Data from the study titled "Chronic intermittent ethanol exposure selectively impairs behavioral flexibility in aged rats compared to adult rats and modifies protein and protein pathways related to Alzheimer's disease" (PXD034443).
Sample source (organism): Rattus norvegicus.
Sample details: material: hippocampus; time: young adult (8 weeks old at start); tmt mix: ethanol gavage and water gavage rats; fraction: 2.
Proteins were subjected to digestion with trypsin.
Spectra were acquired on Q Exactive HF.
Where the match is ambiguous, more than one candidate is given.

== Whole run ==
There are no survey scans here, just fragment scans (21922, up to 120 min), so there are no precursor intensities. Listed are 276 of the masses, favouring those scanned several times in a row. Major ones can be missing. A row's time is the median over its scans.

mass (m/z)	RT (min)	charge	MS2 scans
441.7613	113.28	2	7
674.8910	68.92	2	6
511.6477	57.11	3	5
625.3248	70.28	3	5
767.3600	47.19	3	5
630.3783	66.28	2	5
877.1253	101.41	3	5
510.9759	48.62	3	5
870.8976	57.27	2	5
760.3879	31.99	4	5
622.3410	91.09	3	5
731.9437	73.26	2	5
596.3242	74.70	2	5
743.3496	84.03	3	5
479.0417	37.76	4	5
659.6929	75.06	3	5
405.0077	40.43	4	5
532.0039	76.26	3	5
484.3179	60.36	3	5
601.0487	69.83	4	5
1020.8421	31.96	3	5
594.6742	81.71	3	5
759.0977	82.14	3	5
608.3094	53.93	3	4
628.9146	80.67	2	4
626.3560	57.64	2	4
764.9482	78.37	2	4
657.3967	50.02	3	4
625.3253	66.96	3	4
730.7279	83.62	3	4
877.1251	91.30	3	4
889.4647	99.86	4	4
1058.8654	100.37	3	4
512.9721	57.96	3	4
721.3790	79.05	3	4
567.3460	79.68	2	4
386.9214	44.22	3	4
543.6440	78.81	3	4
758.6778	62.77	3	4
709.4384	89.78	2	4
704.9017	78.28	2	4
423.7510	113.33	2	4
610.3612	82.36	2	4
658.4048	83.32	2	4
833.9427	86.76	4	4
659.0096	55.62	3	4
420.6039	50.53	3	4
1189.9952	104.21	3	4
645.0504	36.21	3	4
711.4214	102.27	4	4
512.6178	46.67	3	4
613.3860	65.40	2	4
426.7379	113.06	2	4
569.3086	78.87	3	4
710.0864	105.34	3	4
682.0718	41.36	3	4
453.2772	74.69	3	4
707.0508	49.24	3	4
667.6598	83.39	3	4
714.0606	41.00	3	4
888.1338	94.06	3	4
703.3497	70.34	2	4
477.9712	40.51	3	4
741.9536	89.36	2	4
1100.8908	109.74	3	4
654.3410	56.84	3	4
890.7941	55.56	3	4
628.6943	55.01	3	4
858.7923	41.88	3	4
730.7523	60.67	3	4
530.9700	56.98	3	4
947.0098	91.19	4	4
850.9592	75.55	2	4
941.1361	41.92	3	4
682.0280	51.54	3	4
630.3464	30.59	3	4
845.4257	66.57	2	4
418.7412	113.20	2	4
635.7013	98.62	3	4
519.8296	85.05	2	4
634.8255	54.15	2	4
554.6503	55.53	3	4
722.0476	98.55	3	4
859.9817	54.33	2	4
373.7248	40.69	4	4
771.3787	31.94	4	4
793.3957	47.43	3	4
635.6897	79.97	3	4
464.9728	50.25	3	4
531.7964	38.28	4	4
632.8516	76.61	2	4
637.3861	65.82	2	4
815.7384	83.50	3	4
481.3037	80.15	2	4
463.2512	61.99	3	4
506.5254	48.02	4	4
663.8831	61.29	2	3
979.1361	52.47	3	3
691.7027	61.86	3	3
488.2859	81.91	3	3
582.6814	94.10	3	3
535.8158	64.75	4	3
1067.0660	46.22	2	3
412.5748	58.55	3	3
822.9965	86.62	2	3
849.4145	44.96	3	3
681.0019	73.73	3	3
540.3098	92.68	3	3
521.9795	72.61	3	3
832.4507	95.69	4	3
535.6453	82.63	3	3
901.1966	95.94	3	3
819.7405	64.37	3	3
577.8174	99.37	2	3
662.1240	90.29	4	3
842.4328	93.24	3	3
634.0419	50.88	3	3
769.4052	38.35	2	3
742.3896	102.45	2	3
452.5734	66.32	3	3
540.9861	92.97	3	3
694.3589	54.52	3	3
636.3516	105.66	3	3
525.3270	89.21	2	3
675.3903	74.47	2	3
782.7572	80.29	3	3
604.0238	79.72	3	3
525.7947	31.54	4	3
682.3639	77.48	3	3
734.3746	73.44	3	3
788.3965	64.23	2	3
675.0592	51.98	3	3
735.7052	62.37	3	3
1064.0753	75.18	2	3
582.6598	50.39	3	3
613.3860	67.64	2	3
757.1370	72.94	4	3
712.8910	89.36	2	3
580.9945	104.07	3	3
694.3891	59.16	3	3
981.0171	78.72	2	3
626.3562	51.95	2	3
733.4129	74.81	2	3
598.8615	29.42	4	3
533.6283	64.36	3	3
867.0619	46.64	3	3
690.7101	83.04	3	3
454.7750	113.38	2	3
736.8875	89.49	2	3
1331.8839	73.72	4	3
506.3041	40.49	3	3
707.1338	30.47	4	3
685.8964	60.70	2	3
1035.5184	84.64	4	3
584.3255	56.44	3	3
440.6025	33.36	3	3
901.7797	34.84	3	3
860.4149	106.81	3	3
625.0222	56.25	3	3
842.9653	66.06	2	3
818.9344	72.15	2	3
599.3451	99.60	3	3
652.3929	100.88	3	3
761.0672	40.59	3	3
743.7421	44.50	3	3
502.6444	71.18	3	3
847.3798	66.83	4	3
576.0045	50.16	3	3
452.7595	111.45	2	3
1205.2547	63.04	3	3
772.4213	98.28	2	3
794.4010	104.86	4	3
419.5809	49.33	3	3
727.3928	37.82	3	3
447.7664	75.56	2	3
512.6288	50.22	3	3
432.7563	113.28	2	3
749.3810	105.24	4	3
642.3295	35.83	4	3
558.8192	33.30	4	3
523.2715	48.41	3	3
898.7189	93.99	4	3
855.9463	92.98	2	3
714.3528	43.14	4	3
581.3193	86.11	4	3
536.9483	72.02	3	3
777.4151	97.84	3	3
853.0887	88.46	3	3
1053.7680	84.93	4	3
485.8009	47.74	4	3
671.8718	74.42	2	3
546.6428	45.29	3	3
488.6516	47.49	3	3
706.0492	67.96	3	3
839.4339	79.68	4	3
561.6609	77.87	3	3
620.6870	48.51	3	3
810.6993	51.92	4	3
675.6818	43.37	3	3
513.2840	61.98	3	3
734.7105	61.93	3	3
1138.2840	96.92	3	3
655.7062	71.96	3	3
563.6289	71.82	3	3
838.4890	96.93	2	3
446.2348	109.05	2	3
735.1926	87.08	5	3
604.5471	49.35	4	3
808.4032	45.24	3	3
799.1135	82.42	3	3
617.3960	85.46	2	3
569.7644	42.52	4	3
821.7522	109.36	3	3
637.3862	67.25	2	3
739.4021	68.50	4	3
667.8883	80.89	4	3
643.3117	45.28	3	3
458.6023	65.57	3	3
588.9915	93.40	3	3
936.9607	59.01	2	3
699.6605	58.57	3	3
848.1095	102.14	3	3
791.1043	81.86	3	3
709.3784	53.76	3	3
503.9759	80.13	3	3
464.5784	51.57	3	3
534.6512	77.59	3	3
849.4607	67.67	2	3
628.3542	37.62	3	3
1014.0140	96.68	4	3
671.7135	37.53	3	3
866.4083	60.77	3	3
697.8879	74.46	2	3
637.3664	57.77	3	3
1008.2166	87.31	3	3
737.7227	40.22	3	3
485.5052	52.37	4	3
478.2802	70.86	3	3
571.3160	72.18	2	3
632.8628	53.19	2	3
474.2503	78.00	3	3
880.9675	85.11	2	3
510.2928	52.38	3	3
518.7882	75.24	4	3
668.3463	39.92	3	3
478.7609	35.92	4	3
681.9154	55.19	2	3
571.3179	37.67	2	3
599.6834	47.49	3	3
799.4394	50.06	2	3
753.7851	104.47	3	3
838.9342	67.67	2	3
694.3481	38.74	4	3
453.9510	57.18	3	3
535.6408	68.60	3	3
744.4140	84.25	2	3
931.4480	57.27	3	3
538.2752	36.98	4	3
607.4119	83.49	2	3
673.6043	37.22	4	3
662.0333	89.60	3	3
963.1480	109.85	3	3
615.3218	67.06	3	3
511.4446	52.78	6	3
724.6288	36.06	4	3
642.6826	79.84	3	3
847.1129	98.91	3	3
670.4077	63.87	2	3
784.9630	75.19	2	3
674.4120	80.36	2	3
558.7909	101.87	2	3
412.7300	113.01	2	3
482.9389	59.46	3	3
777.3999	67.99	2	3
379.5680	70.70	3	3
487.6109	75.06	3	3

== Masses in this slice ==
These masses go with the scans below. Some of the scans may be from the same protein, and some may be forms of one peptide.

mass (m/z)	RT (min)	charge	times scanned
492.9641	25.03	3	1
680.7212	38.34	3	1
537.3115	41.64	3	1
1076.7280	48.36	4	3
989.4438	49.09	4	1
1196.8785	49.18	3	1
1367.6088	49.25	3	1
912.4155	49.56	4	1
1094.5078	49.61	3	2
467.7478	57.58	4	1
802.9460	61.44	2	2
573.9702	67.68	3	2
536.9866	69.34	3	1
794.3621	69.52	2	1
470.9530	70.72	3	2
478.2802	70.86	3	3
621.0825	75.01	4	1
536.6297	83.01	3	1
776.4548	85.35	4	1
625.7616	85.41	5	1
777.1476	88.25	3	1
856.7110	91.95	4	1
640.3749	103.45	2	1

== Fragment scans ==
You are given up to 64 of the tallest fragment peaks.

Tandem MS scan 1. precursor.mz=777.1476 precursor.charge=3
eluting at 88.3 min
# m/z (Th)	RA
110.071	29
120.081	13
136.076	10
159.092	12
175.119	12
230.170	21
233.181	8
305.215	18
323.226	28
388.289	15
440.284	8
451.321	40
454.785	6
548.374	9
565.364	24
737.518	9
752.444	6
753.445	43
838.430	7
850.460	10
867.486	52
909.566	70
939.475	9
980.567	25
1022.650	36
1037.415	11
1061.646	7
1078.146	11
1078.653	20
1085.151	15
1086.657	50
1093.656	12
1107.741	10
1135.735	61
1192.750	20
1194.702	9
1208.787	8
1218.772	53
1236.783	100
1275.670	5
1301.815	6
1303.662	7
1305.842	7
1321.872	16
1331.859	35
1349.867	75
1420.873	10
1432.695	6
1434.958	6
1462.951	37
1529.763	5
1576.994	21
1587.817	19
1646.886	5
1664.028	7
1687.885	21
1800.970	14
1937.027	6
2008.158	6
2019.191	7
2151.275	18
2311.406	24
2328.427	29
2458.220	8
Fragment assignments:
451.321 y1 +K(+304.21)
565.364 y2 +N
753.445 y4 +ST
867.486 y5 +N
980.567 y6 +L
1093.656 y7 +L
1194.702 y8 +T
1420.873 y10 +IL
737.518 b1 +(+304.21)-K(+304.21)
909.566 b3 +GD
1022.650 b4 +I
1135.735 b5 +L
1236.783 b6 +T
1349.867 b7 +L
1462.951 b8 +L
1576.994 b9 +N
1664.028 b10 +S
850.460 y5-17
1218.772 b6-18
1331.859 b7-18
1107.741 a5
1208.787 a6
1321.872 a7
1434.958 a8
305.215 intact tag
Peptide call: (+304.21)-K(+304.21)GDILTLLNSTNK(+304.21), probability 99%
Protein: Spectrin alpha chain, non-erythrocytic 1 (Sptan1, P16086)

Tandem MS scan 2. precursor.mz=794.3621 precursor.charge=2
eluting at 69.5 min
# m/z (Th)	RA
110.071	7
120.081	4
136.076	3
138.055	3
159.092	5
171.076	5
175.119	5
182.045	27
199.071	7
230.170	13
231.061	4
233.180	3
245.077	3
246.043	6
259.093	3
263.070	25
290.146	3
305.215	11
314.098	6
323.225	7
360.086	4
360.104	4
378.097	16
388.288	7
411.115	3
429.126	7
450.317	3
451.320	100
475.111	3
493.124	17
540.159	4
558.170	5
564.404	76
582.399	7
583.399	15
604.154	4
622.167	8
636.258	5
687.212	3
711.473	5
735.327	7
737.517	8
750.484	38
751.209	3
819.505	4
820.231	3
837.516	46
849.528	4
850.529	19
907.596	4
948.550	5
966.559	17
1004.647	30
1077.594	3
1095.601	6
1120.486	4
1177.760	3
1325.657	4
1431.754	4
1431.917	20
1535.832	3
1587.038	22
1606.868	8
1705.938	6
Fragment assignments:
451.320 y1 +K(+304.21)
564.404 y2 +I
750.484 y3 +W
837.516 y4 +S
966.559 y5 +E
1095.601 y6 +E
1325.657 y8 +DD
263.070 b2 +DM(+15.99)
378.097 b3 +D
493.124 b4 +D
622.167 b5 +E
751.209 b6 +E
819.505 y4-18
948.550 y5-18
1077.594 y6-18
199.071 b2-64
314.098 b3-64
360.086 b3-18
429.126 b4-64
475.111 b4-18
558.170 b5-64
604.154 b5-18
687.212 b6-64
820.231 b7-18
231.061 internal-DD
245.077 internal-DE
259.093 internal-EE
360.104 internal-DDE
159.092 immonium W
305.215 intact tag
Peptide call: DM(+15.99)DDEESWIK(+304.21), probability 99%
Protein: Spectrin alpha chain, non-erythrocytic 1 (Sptan1, P16086)

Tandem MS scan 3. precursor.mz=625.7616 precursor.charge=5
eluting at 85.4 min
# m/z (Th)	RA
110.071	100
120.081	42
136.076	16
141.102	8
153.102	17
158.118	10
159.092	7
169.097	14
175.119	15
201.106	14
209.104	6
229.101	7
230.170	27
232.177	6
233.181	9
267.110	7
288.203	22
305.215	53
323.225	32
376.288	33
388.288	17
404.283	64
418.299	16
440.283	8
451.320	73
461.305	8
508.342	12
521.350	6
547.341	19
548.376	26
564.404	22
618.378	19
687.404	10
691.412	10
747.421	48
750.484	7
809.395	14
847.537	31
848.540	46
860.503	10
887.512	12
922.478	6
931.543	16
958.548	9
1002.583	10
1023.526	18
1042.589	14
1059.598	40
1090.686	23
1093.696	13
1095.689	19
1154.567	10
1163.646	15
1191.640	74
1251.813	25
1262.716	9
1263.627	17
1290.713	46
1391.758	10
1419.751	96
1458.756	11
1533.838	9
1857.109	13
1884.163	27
Fragment assignments:
451.320 y1 +K(+304.21)
521.350 y4^2 +TGK(+304.21)
418.299 b1 +(+304.21)-L
547.341 b2 +E
618.378 b3 +A
747.421 b4 +E
860.503 b5 +L
931.543 b6 +A
1002.583 b7 +A
1458.756 b11
110.071 immonium H
305.215 intact tag
Peptide call: (+304.21)-LEAELAAHEPAIQGVLDTGK(+304.21)K(+304.21) and a sodium ion in place of a proton (+21.982 Da), position not fixed by the fragments, probability 90%
Protein: Spectrin alpha chain, non-erythrocytic 1 (Sptan1, P16086)

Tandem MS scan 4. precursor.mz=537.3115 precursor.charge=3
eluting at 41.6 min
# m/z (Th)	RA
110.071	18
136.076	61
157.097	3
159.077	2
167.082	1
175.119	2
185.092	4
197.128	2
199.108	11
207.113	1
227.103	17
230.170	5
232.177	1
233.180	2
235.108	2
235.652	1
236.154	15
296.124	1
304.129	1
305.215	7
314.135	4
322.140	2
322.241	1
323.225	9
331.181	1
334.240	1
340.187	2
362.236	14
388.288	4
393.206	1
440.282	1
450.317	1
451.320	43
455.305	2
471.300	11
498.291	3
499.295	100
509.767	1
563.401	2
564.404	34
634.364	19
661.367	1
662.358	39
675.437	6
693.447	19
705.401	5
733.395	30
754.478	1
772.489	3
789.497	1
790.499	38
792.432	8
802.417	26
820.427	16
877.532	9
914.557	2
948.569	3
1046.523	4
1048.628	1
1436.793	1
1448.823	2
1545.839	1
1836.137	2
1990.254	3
Fragment assignments:
451.320 y1 +K(+304.21)
564.404 y2 +I
693.447 y3 +E
790.499 y4 +P
877.532 y5 +S
948.569 y6 +A
362.236 b1 +(+304.21)-G
499.295 b2 +H
662.358 b3 +Y
733.395 b4 +A
820.427 b5 +S
1046.523 b7 +PE
675.437 y3-18
772.489 y4-18
802.417 b5-18
334.240 a1
471.300 a2
634.364 a3
705.401 a4
792.432 a5
157.097 internal-SP-28
159.077 internal-AS
167.082 internal-SP-18
185.092 internal-SP
199.108 internal-PE-28
207.113 internal-YA-28
227.103 internal-PE
235.108 internal-YA
296.124 internal-SPE-18
304.129 internal-YAS-18
314.135 internal-SPE
322.140 internal-YAS
340.187 internal-PEI
110.071 immonium H
136.076 immonium Y
305.215 intact tag
Peptide call: (+304.21)-GHYASPEIK(+304.21), probability 99%
Protein: Spectrin alpha chain, non-erythrocytic 1 (Sptan1, P16086)

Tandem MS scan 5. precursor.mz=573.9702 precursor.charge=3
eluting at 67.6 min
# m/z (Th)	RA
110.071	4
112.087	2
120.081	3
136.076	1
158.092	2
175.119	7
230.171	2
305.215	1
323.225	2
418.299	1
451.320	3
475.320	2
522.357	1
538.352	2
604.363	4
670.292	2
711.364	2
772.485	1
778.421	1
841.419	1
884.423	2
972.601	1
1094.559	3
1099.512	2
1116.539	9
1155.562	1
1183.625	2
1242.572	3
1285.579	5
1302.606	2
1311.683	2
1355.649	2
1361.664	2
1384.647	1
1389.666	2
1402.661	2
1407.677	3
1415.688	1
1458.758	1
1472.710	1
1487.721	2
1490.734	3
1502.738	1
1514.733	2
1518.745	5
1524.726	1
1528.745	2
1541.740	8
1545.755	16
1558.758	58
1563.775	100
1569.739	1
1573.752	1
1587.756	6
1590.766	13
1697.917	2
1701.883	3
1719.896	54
Fragment assignments:
175.119 y1 +R
778.421 y6
1094.559 y9 +SQT
1302.606 y11 +GE(+21.98)
418.299 b1 +(+304.21)-L
475.320 b2 +G
1183.625 b8
1311.683 b9 +Q
1458.758 b10 +F
158.092 y1-17
1285.579 y11-17
1528.745 b11-17
1719.896 precursor
112.087 immonium R-17
120.081 immonium F
305.215 intact tag
Peptide call: (+304.21)-LGESQTLQQFSR + a sodium ion in place of a proton (+21.982 Da) (site open), probability 40%
Protein: Spectrin alpha chain, non-erythrocytic 1 (Sptan1, P16086), if the peptide is right

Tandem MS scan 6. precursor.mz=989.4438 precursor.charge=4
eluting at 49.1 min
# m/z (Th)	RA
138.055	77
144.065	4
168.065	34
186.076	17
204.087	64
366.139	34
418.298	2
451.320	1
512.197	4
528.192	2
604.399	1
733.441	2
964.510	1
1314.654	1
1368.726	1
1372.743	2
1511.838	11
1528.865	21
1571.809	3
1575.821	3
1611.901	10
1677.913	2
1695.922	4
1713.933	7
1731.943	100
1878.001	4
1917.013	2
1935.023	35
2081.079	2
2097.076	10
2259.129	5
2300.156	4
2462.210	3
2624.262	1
Fragment assignments:
451.320 y1 +K(+304.21)
418.298 b1 +(+304.21)-L
604.399 b3 +SV
733.441 b4 +E
964.510 b6 +C(+57.02)A
138.055 HexNAc fragment
144.065 HexNAc fragment
168.065 HexNAc-2H2O
186.076 HexNAc-H2O
204.087 HexNAc
366.139 HexHexNAc
512.197 HexHexNAcFuc
528.192 Hex2HexNAc
1528.865 Y0
1731.943 Y1
1878.001 Y1+Fuc
1935.023 Y2
2081.079 Y2+Fuc
2097.076 Y3
2259.129 Y4
Peptide call: (+304.21)-LSVEC(+57.02)ANK(+304.21) carrying about 2426 Da of N-glycan of unsettled composition, probability 90%
Protein: Synaptophysin (Syp, P07825)

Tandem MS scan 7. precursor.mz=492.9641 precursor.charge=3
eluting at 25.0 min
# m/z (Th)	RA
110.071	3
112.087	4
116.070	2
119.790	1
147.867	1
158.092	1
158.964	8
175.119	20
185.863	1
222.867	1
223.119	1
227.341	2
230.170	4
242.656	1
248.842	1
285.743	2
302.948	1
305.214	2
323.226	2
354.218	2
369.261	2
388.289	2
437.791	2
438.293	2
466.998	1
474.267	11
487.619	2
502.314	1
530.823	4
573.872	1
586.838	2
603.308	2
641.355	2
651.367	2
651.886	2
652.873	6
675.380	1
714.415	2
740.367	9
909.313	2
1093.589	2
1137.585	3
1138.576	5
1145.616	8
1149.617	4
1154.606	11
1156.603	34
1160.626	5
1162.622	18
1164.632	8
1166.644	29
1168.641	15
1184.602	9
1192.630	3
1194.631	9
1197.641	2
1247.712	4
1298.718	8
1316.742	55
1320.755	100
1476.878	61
Fragment assignments:
175.119 y1 +R
474.267 y4 +GLE
603.308 y5 +E
740.367 y6 +H
369.261 b1^2 +(+304.21)-K(+304.21)
437.791 b2^2 +H
502.314 b3^2 +E
530.823 b4^2 +G
651.886 b6^2 +LE
158.092 y1-17
1476.878 precursor
110.071 immonium H
112.087 immonium R-17
305.214 intact tag
438.293 b2^2 iso1
Peptide call: (+304.21)-K(+304.21)HEGLER, probability 90%
Protein: Spectrin alpha chain, non-erythrocytic 1 (Sptan1, P16086)

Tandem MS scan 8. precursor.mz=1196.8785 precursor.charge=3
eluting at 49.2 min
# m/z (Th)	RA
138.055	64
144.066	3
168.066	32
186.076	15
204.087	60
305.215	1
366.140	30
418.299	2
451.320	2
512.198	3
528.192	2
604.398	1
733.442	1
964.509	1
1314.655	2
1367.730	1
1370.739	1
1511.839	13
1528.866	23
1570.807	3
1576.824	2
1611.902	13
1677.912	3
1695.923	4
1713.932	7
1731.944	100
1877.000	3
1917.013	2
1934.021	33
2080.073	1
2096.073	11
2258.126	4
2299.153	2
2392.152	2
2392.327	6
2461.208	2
Fragment assignments:
451.320 y1 +K(+304.21)
418.299 b1 +(+304.21)-L
604.398 b3 +SV
733.442 b4 +E
964.509 b6 +C(+57.02)A
138.055 HexNAc fragment
144.066 HexNAc fragment
168.066 HexNAc-2H2O
186.076 HexNAc-H2O
204.087 HexNAc
366.140 HexHexNAc
512.198 HexHexNAcFuc
528.192 Hex2HexNAc
1528.866 Y0
1731.944 Y1
305.215 intact tag
Peptide call: (+304.21)-LSVEC(+57.02)ANK(+304.21) carrying about 2060 Da of N-glycan of unsettled composition, probability 90%
Protein: Synaptophysin (Syp, P07825)

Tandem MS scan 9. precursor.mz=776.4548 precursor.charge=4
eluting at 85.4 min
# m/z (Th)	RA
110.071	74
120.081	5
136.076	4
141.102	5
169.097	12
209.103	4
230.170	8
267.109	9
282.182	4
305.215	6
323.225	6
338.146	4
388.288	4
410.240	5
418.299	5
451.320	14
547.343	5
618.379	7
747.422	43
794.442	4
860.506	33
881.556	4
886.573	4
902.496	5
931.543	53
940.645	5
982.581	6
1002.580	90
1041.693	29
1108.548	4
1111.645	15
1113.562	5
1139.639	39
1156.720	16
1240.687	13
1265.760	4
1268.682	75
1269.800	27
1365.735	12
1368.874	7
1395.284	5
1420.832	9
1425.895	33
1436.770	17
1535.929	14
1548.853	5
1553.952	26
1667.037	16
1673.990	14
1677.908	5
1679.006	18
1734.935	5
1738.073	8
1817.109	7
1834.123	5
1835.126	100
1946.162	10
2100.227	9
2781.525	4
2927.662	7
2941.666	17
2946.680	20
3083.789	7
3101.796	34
Compared with scan 3, the neutral mass is about 21.98 Da lighter. Recurring here: scan 3's b1, b2, b3, b4, b5, b6, b7 and y1. Shifted by that mass: that scan's b11 to 1436.770.
Fragment assignments:
451.320 y1 +K(+304.21)
940.645 y3 +GK(+304.21)
1041.693 y4 +T
1156.720 y5 +D
1269.800 y6 +L
1368.874 y7 +V
1425.895 y8 +G
1553.952 y9 +Q
1667.037 y10 +I
1738.073 y11 +A
1835.126 y12 +P
982.581 y13^2 +E
418.299 b1 +(+304.21)-L
547.343 b2 +E
618.379 b3 +A
747.422 b4 +E
860.506 b5 +L
931.543 b6 +A
1002.580 b7 +A
1139.639 b8 +H
1268.682 b9 +E
1365.735 b10 +P
1436.770 b11 +A
1677.908 b13 +IQ
1734.935 b14 +G
1535.929 y9-18
1817.109 y12-18
1946.162 y13-18
1111.645 a8
1240.687 a9
141.102 internal-PA-28
169.097 internal-PA
209.103 internal-AH
267.109 internal-HE
282.182 internal-PAI
338.146 internal-AHE
410.240 internal-PAIQ
110.071 immonium H
305.215 intact tag
Peptide call: (+304.21)-LEAELAAHEPAIQGVLDTGK(+304.21)K(+304.21), probability 99%
Protein: Spectrin alpha chain, non-erythrocytic 1 (Sptan1, P16086)

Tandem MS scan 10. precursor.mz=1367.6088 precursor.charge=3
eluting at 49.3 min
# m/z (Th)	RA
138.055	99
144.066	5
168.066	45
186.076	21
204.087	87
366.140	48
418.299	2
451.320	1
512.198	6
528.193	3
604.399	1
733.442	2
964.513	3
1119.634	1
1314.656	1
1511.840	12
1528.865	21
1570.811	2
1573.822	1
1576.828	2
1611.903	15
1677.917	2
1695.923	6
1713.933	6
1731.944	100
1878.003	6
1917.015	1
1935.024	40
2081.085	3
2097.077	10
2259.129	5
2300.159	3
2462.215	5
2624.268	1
Fragment assignments:
451.320 y1 +K(+304.21)
418.299 b1 +(+304.21)-L
604.399 b3 +SV
733.442 b4 +E
964.513 b6 +C(+57.02)A
138.055 HexNAc fragment
144.066 HexNAc fragment
168.066 HexNAc-2H2O
186.076 HexNAc-H2O
204.087 HexNAc
366.140 HexHexNAc
512.198 HexHexNAcFuc
528.193 Hex2HexNAc
1528.865 Y0
1731.944 Y1
1878.003 Y1+Fuc
1935.024 Y2
2081.085 Y2+Fuc
2097.077 Y3
2259.129 Y4
Peptide call: (+304.21)-LSVEC(+57.02)ANK(+304.21) plus an N-glycan near 2571 Da; its composition is open, taking the precursor as the M+1 isotope peak, probability 90%
Protein: Synaptophysin (Syp, P07825)

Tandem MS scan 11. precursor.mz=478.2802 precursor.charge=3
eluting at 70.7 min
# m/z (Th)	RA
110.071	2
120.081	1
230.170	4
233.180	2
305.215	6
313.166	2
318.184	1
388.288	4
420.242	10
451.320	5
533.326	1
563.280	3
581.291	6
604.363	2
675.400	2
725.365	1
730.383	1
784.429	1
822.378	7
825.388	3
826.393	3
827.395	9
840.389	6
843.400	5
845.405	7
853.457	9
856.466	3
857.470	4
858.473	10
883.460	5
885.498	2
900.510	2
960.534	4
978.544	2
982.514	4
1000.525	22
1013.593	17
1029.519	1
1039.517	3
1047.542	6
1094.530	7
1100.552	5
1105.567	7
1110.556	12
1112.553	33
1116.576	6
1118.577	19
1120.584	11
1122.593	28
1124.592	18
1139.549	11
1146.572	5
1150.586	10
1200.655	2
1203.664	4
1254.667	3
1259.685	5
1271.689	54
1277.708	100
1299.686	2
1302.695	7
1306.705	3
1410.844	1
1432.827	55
Fragment assignments:
451.320 y1 +K(+304.21)
900.510 y6
1013.593 y7 +L
420.242 b1 +(+304.21)-D
533.326 b2 +L
604.363 b3 +A
675.400 b4 +A
982.514 b7 +LGD(+21.98)
1432.827 precursor
305.215 intact tag
Peptide call: (+304.21)-DLAALGDK(+304.21) with a sodium ion in place of a proton (+21.982 Da) (unlocalised), probability 40%
Protein: Spectrin alpha chain, non-erythrocytic 1 (Sptan1, P16086), if the peptide is right

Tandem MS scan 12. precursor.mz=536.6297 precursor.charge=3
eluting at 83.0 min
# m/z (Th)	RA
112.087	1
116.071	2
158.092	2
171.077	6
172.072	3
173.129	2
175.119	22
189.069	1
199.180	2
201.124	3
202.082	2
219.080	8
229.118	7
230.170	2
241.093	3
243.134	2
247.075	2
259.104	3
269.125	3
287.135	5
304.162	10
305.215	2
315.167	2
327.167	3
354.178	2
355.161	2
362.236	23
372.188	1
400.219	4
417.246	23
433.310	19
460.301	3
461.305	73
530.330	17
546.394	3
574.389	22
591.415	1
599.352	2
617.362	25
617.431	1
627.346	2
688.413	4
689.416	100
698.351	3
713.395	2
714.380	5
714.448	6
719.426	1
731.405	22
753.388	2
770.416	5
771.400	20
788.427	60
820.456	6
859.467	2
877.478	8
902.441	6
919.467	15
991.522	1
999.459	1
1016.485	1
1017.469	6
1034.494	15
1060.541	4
Fragment assignments:
175.119 y1 +R
304.162 y2 +E
417.246 y3 +I
530.330 y4 +L
617.362 y5 +S
731.405 y6 +N
788.427 y7 +G
919.467 y8 +M
1034.494 y9 +D
362.236 b1 +(+304.21)-G
461.305 b2 +V
574.389 b3 +I
689.416 b4 +D
820.456 b5 +M
877.478 b6 +G
991.522 b7 +N
158.092 y1-17
287.135 y2-17
400.219 y3-17
599.352 y5-18
713.395 y6-18
714.380 y6-17
770.416 y7-18
771.400 y7-17
902.441 y8-17
1016.485 y9-18
1017.469 y9-17
859.467 b6-18
1060.541 b8-18
433.310 a2
546.394 a3
172.072 internal-GN
173.129 internal-SL-28
189.069 internal-MG
201.124 internal-SL
202.082 internal-NS
219.080 internal-DM-28
229.118 internal-ID
241.093 internal-GNS-18
243.134 internal-IE
247.075 internal-DM
259.104 internal-GNS
315.167 internal-NSL
372.188 internal-GNSL
112.087 immonium R-17
305.215 intact tag
Peptide call: (+304.21)-GVIDMGNSLIER, probability 99%
Protein: Spectrin alpha chain, non-erythrocytic 1 (Sptan1, P16086)

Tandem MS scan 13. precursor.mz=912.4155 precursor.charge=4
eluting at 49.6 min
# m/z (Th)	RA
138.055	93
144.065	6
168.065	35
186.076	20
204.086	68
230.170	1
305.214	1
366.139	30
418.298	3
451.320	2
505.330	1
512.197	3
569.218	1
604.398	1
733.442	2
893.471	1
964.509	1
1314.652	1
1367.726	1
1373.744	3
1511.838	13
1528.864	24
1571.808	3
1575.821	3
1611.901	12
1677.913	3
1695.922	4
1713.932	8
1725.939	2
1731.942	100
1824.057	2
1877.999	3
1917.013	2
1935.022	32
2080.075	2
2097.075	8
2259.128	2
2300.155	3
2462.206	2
Fragment assignments:
451.320 y1 +K(+304.21)
418.298 b1 +(+304.21)-L
505.330 b2 +S
604.398 b3 +V
733.442 b4 +E
893.471 b5 +C(+57.02)
964.509 b6 +A
138.055 HexNAc fragment
144.065 HexNAc fragment
168.065 HexNAc-2H2O
186.076 HexNAc-H2O
204.086 HexNAc
366.139 HexHexNAc
512.197 HexHexNAcFuc
1528.864 Y0
1731.942 Y1
1877.999 Y1+Fuc
1935.022 Y2
2097.075 Y3
2259.128 Y4
305.214 intact tag
Peptide call: (+304.21)-LSVEC(+57.02)ANK(+304.21), glycosylated (about 2118 Da of glycan, composition uncertain), probability 90%
Protein: Synaptophysin (Syp, P07825)

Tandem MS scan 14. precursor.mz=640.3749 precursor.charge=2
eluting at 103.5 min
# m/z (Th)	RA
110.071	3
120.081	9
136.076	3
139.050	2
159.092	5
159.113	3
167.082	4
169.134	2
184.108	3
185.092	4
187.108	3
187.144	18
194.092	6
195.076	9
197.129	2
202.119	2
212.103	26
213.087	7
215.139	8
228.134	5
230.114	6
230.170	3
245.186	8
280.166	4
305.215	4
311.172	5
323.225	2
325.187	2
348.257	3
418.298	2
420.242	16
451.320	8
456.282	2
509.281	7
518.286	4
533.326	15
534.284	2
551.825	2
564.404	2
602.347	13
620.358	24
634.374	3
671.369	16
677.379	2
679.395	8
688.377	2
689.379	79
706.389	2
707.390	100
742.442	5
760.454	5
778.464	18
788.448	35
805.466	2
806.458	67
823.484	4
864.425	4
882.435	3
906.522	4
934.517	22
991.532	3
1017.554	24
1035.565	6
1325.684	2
Fragment assignments:
245.186 y2 +LL
420.242 b1 +(+304.21)-D
533.326 b2 +L
620.358 b3 +S
707.390 b4 +S
806.458 b5 +V
934.517 b6 +Q
1035.565 b7 +T
456.282 y4-18
602.347 b3-18
689.379 b4-18
788.448 b5-18
1017.554 b7-18
679.395 a4
778.464 a5
906.522 a6
159.113 internal-SV-28
187.108 internal-SV
187.144 internal-TL-28
197.129 internal-TL-18
202.119 internal-QT-28
212.103 internal-QT-18
215.139 internal-TL
228.134 internal-VQ
230.114 internal-QT
305.215 intact tag
Peptide call: (+304.21)-DLSSVQTLL, probability 99%
Protein: Spectrin alpha chain, non-erythrocytic 1 (Sptan1, P16086)

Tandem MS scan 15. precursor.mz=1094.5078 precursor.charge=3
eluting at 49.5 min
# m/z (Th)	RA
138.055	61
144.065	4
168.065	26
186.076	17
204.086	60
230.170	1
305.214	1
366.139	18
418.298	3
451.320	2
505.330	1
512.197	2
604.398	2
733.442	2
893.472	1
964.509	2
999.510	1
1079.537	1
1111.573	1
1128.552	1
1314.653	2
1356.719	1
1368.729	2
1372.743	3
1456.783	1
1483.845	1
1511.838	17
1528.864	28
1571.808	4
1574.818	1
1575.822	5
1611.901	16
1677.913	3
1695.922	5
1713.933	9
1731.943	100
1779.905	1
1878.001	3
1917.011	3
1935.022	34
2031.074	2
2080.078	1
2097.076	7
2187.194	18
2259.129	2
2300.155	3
Fragment assignments:
451.320 y1 +K(+304.21)
1111.573 y7
418.298 b1 +(+304.21)-L
505.330 b2 +S
604.398 b3 +V
733.442 b4 +E
893.472 b5 +C(+57.02)
964.509 b6 +A
138.055 HexNAc fragment
144.065 HexNAc fragment
168.065 HexNAc-2H2O
186.076 HexNAc-H2O
204.086 HexNAc
366.139 HexHexNAc
512.197 HexHexNAcFuc
1528.864 Y0
1731.943 Y1
1878.001 Y1+Fuc
1935.022 Y2
2097.076 Y3
2259.129 Y4
305.214 intact tag
Peptide call: (+304.21)-LSVEC(+57.02)ANK(+304.21) plus an N-glycan near 1753 Da; its composition is open, probability 90%
Protein: Synaptophysin (Syp, P07825)

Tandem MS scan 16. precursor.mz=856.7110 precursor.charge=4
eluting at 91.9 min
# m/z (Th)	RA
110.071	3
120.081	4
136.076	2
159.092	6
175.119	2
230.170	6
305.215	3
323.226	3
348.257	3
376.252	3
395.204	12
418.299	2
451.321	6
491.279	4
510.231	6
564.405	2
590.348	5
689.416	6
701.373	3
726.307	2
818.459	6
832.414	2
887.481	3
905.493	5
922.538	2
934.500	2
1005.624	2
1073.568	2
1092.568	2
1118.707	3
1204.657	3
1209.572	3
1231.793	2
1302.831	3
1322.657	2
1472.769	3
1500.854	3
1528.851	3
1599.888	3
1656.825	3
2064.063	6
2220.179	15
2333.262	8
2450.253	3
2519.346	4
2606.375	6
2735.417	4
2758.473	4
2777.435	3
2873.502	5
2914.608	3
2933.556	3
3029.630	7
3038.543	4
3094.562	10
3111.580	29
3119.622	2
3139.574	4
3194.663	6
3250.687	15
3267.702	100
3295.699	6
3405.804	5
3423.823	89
Fragment assignments:
175.119 y1 +R
395.204 y3 +YG
510.231 y4 +D
726.307 y6 +TD
1472.769 y10
2220.179 y14
2333.262 y15 +I
2519.346 y16 +W
2606.375 y17 +S
2735.417 y18 +E
2933.556 y20 +VV
376.252 b1 +(+304.21)-A
491.279 b2 +D
590.348 b3 +V
689.416 b4 +V
818.459 b5 +E
905.493 b6 +S
1204.657 b8 +WI
2914.608 b18
3029.630 b19 +D
887.481 b6-18
1073.568 b7-18
348.257 a1
3423.823 precursor
136.076 immonium Y
159.092 immonium W
305.215 intact tag
Peptide call: (+304.21)-ADVVESWIGEK(+304.21)ENSLK(+304.21)TDDYGR, probability 99%
Protein: Spectrin alpha chain, non-erythrocytic 1 (Sptan1, P16086)

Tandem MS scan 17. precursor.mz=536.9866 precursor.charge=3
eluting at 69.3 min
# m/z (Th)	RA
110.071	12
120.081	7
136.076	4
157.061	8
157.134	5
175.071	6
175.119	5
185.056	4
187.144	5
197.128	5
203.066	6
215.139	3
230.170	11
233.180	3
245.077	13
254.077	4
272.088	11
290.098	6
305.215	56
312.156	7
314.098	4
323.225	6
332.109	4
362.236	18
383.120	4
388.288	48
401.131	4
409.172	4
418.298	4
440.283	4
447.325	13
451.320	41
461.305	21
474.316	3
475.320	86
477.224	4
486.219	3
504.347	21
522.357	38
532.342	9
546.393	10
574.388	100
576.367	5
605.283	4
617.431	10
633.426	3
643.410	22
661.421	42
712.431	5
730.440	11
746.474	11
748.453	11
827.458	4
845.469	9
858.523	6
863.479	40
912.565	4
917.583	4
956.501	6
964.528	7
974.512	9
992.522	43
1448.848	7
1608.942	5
Fragment assignments: no ion series assigned
Peptide call: none found

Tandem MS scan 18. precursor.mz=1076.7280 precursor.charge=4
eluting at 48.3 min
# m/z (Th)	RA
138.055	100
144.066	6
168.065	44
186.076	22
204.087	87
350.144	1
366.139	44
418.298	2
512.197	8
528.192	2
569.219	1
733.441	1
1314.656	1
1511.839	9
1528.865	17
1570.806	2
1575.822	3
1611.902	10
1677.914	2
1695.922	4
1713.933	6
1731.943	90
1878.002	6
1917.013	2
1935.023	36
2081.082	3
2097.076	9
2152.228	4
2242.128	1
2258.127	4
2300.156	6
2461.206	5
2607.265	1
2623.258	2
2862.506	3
Fragment assignments:
418.298 b1 +(+304.21)-L
733.441 b4 +SVE
138.055 HexNAc fragment
144.066 HexNAc fragment
168.065 HexNAc-2H2O
186.076 HexNAc-H2O
204.087 HexNAc
366.139 HexHexNAc
512.197 HexHexNAcFuc
528.192 Hex2HexNAc
1528.865 Y0
1731.943 Y1
1878.002 Y1+Fuc
1935.023 Y2
2081.082 Y2+Fuc
2097.076 Y3
Peptide call: (+304.21)-LSVEC(+57.02)ANK(+304.21) carrying about 2774 Da of N-glycan of unsettled composition, taking the precursor as the M+1 isotope peak, probability 90%
Protein: Synaptophysin (Syp, P07825)

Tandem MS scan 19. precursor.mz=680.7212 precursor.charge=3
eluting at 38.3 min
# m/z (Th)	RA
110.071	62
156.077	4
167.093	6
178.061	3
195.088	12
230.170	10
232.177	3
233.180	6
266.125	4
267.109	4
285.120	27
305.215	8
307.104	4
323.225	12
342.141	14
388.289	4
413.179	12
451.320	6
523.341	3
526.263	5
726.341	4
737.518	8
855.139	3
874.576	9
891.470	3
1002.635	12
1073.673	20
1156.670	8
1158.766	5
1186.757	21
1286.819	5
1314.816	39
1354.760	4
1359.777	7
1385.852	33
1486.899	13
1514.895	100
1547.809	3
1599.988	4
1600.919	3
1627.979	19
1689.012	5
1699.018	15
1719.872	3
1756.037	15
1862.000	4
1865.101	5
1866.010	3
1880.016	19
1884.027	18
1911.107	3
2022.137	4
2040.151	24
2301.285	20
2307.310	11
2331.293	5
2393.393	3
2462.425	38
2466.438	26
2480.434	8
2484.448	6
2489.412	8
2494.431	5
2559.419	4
Fragment assignments:
285.120 y2 +HE
342.141 y3 +G
413.179 y4 +A
526.263 y5 +I
726.341 y7 +AE
737.518 b1 +(+304.21)-K(+304.21)
874.576 b2 +H
1002.635 b3 +Q
1073.673 b4 +A
1186.757 b5 +L
1314.816 b6 +Q
1385.852 b7 +A
1514.895 b8 +E
1627.979 b9 +I
1699.018 b10 +A
1756.037 b11 +G
267.109 y2-18
1158.766 a5
1286.819 a6
1486.899 a8
1599.988 a9
2040.151 precursor
167.093 internal-GH-28
195.088 internal-GH
266.125 internal-HQ
110.071 immonium H
305.215 intact tag
Peptide call: (+304.21)-K(+304.21)HQALQAEIAGHE, probability 99%
Protein: Spectrin alpha chain, non-erythrocytic 1 (Sptan1, P16086)

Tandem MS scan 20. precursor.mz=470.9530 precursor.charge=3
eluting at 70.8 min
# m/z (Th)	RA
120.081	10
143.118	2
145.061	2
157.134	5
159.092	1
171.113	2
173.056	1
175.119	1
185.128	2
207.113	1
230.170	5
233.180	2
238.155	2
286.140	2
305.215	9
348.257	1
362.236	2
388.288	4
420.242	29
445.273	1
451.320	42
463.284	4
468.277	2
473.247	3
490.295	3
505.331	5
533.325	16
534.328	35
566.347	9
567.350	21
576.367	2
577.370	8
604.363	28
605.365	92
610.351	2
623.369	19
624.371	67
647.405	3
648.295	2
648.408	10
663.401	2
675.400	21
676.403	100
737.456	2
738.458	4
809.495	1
Fragment assignments:
451.320 y1 +K(+304.21)
566.347 y2 +D
623.369 y3 +G
420.242 b1 +(+304.21)-D
533.325 b2 +L
604.363 b3 +A
675.400 b4 +A
505.331 a2
576.367 a3
647.405 a4
143.118 internal-LG-28
145.061 internal-GD-28
157.134 internal-LA-28
171.113 internal-LG
173.056 internal-GD
185.128 internal-LA
286.140 internal-LGD
305.215 intact tag
Peptide call: (+304.21)-DLAALGDK(+304.21), probability 99%
Protein: Spectrin alpha chain, non-erythrocytic 1 (Sptan1, P16086)

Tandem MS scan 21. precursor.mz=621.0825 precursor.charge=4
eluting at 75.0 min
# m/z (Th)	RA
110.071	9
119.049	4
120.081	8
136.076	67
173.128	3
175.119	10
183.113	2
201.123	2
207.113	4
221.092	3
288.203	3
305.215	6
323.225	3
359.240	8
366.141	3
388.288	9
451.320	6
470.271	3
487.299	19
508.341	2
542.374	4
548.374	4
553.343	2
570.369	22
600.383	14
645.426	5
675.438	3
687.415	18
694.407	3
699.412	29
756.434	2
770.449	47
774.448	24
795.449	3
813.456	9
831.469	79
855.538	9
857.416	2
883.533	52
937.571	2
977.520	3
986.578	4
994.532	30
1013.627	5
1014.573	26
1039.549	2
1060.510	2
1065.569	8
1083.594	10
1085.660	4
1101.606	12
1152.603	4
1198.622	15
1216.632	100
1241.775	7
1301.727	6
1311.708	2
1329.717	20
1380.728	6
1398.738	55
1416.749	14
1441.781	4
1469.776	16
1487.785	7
Fragment assignments:
175.119 y1 +R
288.203 y2 +L
359.240 y3 +A
487.299 y4 +Q
600.383 y5 +I
687.415 y6 +S
774.448 y7 +S
831.469 y8 +G
994.532 y9 +Y
1065.569 y10 +A
1152.603 y11 +S
570.369 b2 +K(+304.21)H
699.412 b3 +E
770.449 b4 +A
883.533 b5 +L
1014.573 b6 +M
1101.606 b7 +S
1216.632 b8 +D
1329.717 b9 +L
1416.749 b10 +S
1487.785 b11 +A
470.271 y4-17
756.434 y7-18
813.456 y8-18
553.343 b2-17
1083.594 b7-18
1198.622 b8-18
1311.708 b9-18
1398.738 b10-18
1469.776 b11-18
542.374 a2
855.538 a5
986.578 a6
1301.727 a9
173.128 internal-LS-28
183.113 internal-LS-18
201.123 internal-LS
221.092 internal-YG
110.071 immonium H
136.076 immonium Y
305.215 intact tag
Peptide call: K(+304.21)HEALMSDLSAYGSSIQALR, probability 99%
Protein: Spectrin alpha chain, non-erythrocytic 1 (Sptan1, P16086)

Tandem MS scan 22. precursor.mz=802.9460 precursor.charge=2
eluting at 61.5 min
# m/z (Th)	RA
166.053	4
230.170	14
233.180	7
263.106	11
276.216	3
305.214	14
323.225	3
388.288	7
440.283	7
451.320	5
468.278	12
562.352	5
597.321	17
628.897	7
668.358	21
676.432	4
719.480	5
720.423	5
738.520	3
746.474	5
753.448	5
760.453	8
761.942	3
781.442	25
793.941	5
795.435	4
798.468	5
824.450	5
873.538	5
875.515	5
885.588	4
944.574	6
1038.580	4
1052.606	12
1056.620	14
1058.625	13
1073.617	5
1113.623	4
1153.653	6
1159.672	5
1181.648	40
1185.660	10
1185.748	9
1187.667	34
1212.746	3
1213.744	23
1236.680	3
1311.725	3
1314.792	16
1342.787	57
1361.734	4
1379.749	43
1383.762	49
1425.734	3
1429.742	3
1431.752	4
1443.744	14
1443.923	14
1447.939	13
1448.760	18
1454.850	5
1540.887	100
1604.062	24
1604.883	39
Fragment assignments:
166.053 y1 +M(+15.99)
263.106 y2 +P
824.450 y4 +K(+304.21)E
468.278 b1 +(+304.21)-Y
597.321 b2 +E
668.358 b3 +A
781.442 b4 +L
1213.744 b5 +K(+304.21)
1342.787 b6 +E
720.423 b7^2 +P
760.453 y4-64
873.538 y5-64
944.574 y6-64
1073.617 y7-64
440.283 a1
753.448 a4
1185.748 a5
1314.792 a6
793.941 precursor-18^2
1604.883 precursor
746.474 internal-EALK(+304.21)
305.214 intact tag
Peptide call: (+304.21)-YEALK(+304.21)EPM(+15.99), probability 99%
Protein: Spectrin alpha chain, non-erythrocytic 1 (Sptan1, P16086)

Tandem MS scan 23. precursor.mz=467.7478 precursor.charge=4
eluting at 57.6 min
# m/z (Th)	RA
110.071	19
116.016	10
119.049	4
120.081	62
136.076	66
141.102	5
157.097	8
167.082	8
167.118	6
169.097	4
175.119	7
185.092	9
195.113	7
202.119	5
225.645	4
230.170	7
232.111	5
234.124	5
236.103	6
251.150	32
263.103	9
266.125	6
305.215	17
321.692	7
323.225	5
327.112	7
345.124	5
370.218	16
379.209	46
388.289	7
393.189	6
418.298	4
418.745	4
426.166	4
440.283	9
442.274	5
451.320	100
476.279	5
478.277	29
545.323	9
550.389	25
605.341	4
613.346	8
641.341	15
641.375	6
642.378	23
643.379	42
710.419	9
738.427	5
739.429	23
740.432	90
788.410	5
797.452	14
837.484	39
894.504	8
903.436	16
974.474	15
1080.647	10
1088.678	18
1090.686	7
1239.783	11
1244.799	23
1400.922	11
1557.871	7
Fragment assignments:
451.320 y1 +K(+304.21)
550.389 y2 +V
710.419 y3 +C(+57.02)
797.452 y4 +S
894.504 y5 +P
251.150 b2 +LH
379.209 b3 +Q
478.277 b4 +V
641.341 b5 +Y
788.410 b6 +F
903.436 b7 +D
974.474 b8 +A
613.346 a5
141.102 internal-AP-28
157.097 internal-PS-28
167.082 internal-PS-18
169.097 internal-AP
185.092 internal-PS
263.103 internal-FD
266.125 internal-HQ
327.112 internal-PSC(+57.02)-18
345.124 internal-PSC(+57.02)
426.166 internal-YFD
110.071 immonium H
120.081 immonium F
136.076 immonium Y
305.215 intact tag
Peptide call: LHQVYFDAPSC(+57.02)VK(+304.21), probability 99%
Protein: Synaptophysin (Syp, P07825)

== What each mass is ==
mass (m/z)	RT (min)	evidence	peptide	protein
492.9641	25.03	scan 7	(+304.21)-K(+304.21)HEGLER	Sptan1
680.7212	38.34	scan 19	(+304.21)-K(+304.21)HQALQAEIAGHE	Sptan1
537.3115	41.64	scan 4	(+304.21)-GHYASPEIK(+304.21)	Sptan1
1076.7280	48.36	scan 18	(+304.21)-LSVEC(+57.02)ANK(+304.21) plus an N-glycan near 2774 Da; its composition is open, taking the precursor as the M+1 isotope peak	Syp
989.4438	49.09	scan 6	(+304.21)-LSVEC(+57.02)ANK(+304.21) plus an N-glycan near 2426 Da; its composition is open	Syp
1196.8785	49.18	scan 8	(+304.21)-LSVEC(+57.02)ANK(+304.21) plus an N-glycan near 2060 Da; its composition is open	Syp
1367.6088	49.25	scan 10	(+304.21)-LSVEC(+57.02)ANK(+304.21) plus an N-glycan near 2571 Da; its composition is open, taking the precursor as the M+1 isotope peak	Syp
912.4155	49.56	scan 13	(+304.21)-LSVEC(+57.02)ANK(+304.21) plus an N-glycan near 2118 Da; its composition is open	Syp
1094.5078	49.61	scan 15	(+304.21)-LSVEC(+57.02)ANK(+304.21), glycosylated (about 1753 Da of glycan, composition uncertain)	Syp
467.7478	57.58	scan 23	LHQVYFDAPSC(+57.02)VK(+304.21)	Syp
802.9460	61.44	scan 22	(+304.21)-YEALK(+304.21)EPM(+15.99)	Sptan1
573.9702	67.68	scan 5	(+304.21)-LGESQTLQQFSR plus a sodium ion in place of a proton (+21.982 Da), site not determined (only a guess)	Sptan1, if the peptide is right
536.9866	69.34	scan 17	unlabelled	-
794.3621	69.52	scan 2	DM(+15.99)DDEESWIK(+304.21)	Sptan1
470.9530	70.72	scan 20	(+304.21)-DLAALGDK(+304.21)	Sptan1
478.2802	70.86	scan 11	(+304.21)-DLAALGDK(+304.21) with a sodium ion in place of a proton (+21.982 Da); the site is not settled (only a guess)	Sptan1, if the peptide is right
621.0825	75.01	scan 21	K(+304.21)HEALMSDLSAYGSSIQALR	Sptan1
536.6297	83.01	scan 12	(+304.21)-GVIDMGNSLIER	Sptan1
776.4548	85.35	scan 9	(+304.21)-LEAELAAHEPAIQGVLDTGK(+304.21)K(+304.21)	Sptan1
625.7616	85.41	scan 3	(+304.21)-LEAELAAHEPAIQGVLDTGK(+304.21)K(+304.21), carrying a sodium ion in place of a proton (+21.982 Da) at an undetermined site	Sptan1
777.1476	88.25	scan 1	(+304.21)-K(+304.21)GDILTLLNSTNK(+304.21)	Sptan1
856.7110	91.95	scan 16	(+304.21)-ADVVESWIGEK(+304.21)ENSLK(+304.21)TDDYGR	Sptan1
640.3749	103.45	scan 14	(+304.21)-DLSSVQTLL	Sptan1

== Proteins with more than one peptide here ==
- Scans 1, 2, 3, 4, 7, 9, 12, 14, 16, 19, 20, 21 and 22: 12 peptides of Spectrin alpha chain, non-erythrocytic 1 (Sptan1, P16086). These scans cover residues 296-302, 766-773, 825-837, 931-950, 990-1002, 1281-1288, 1409-1417, 1608-1619, 1772-1781, 1809-1829 and 1985-2015 of its 2472 residues. Scans 5 and 11 may belong here too.
- Scans 6, 8, 10, 13, 15, 18 and 23: 2 peptides of Synaptophysin (Syp, P07825). These scans cover residues 47-54 and 71-83 of its 307 residues.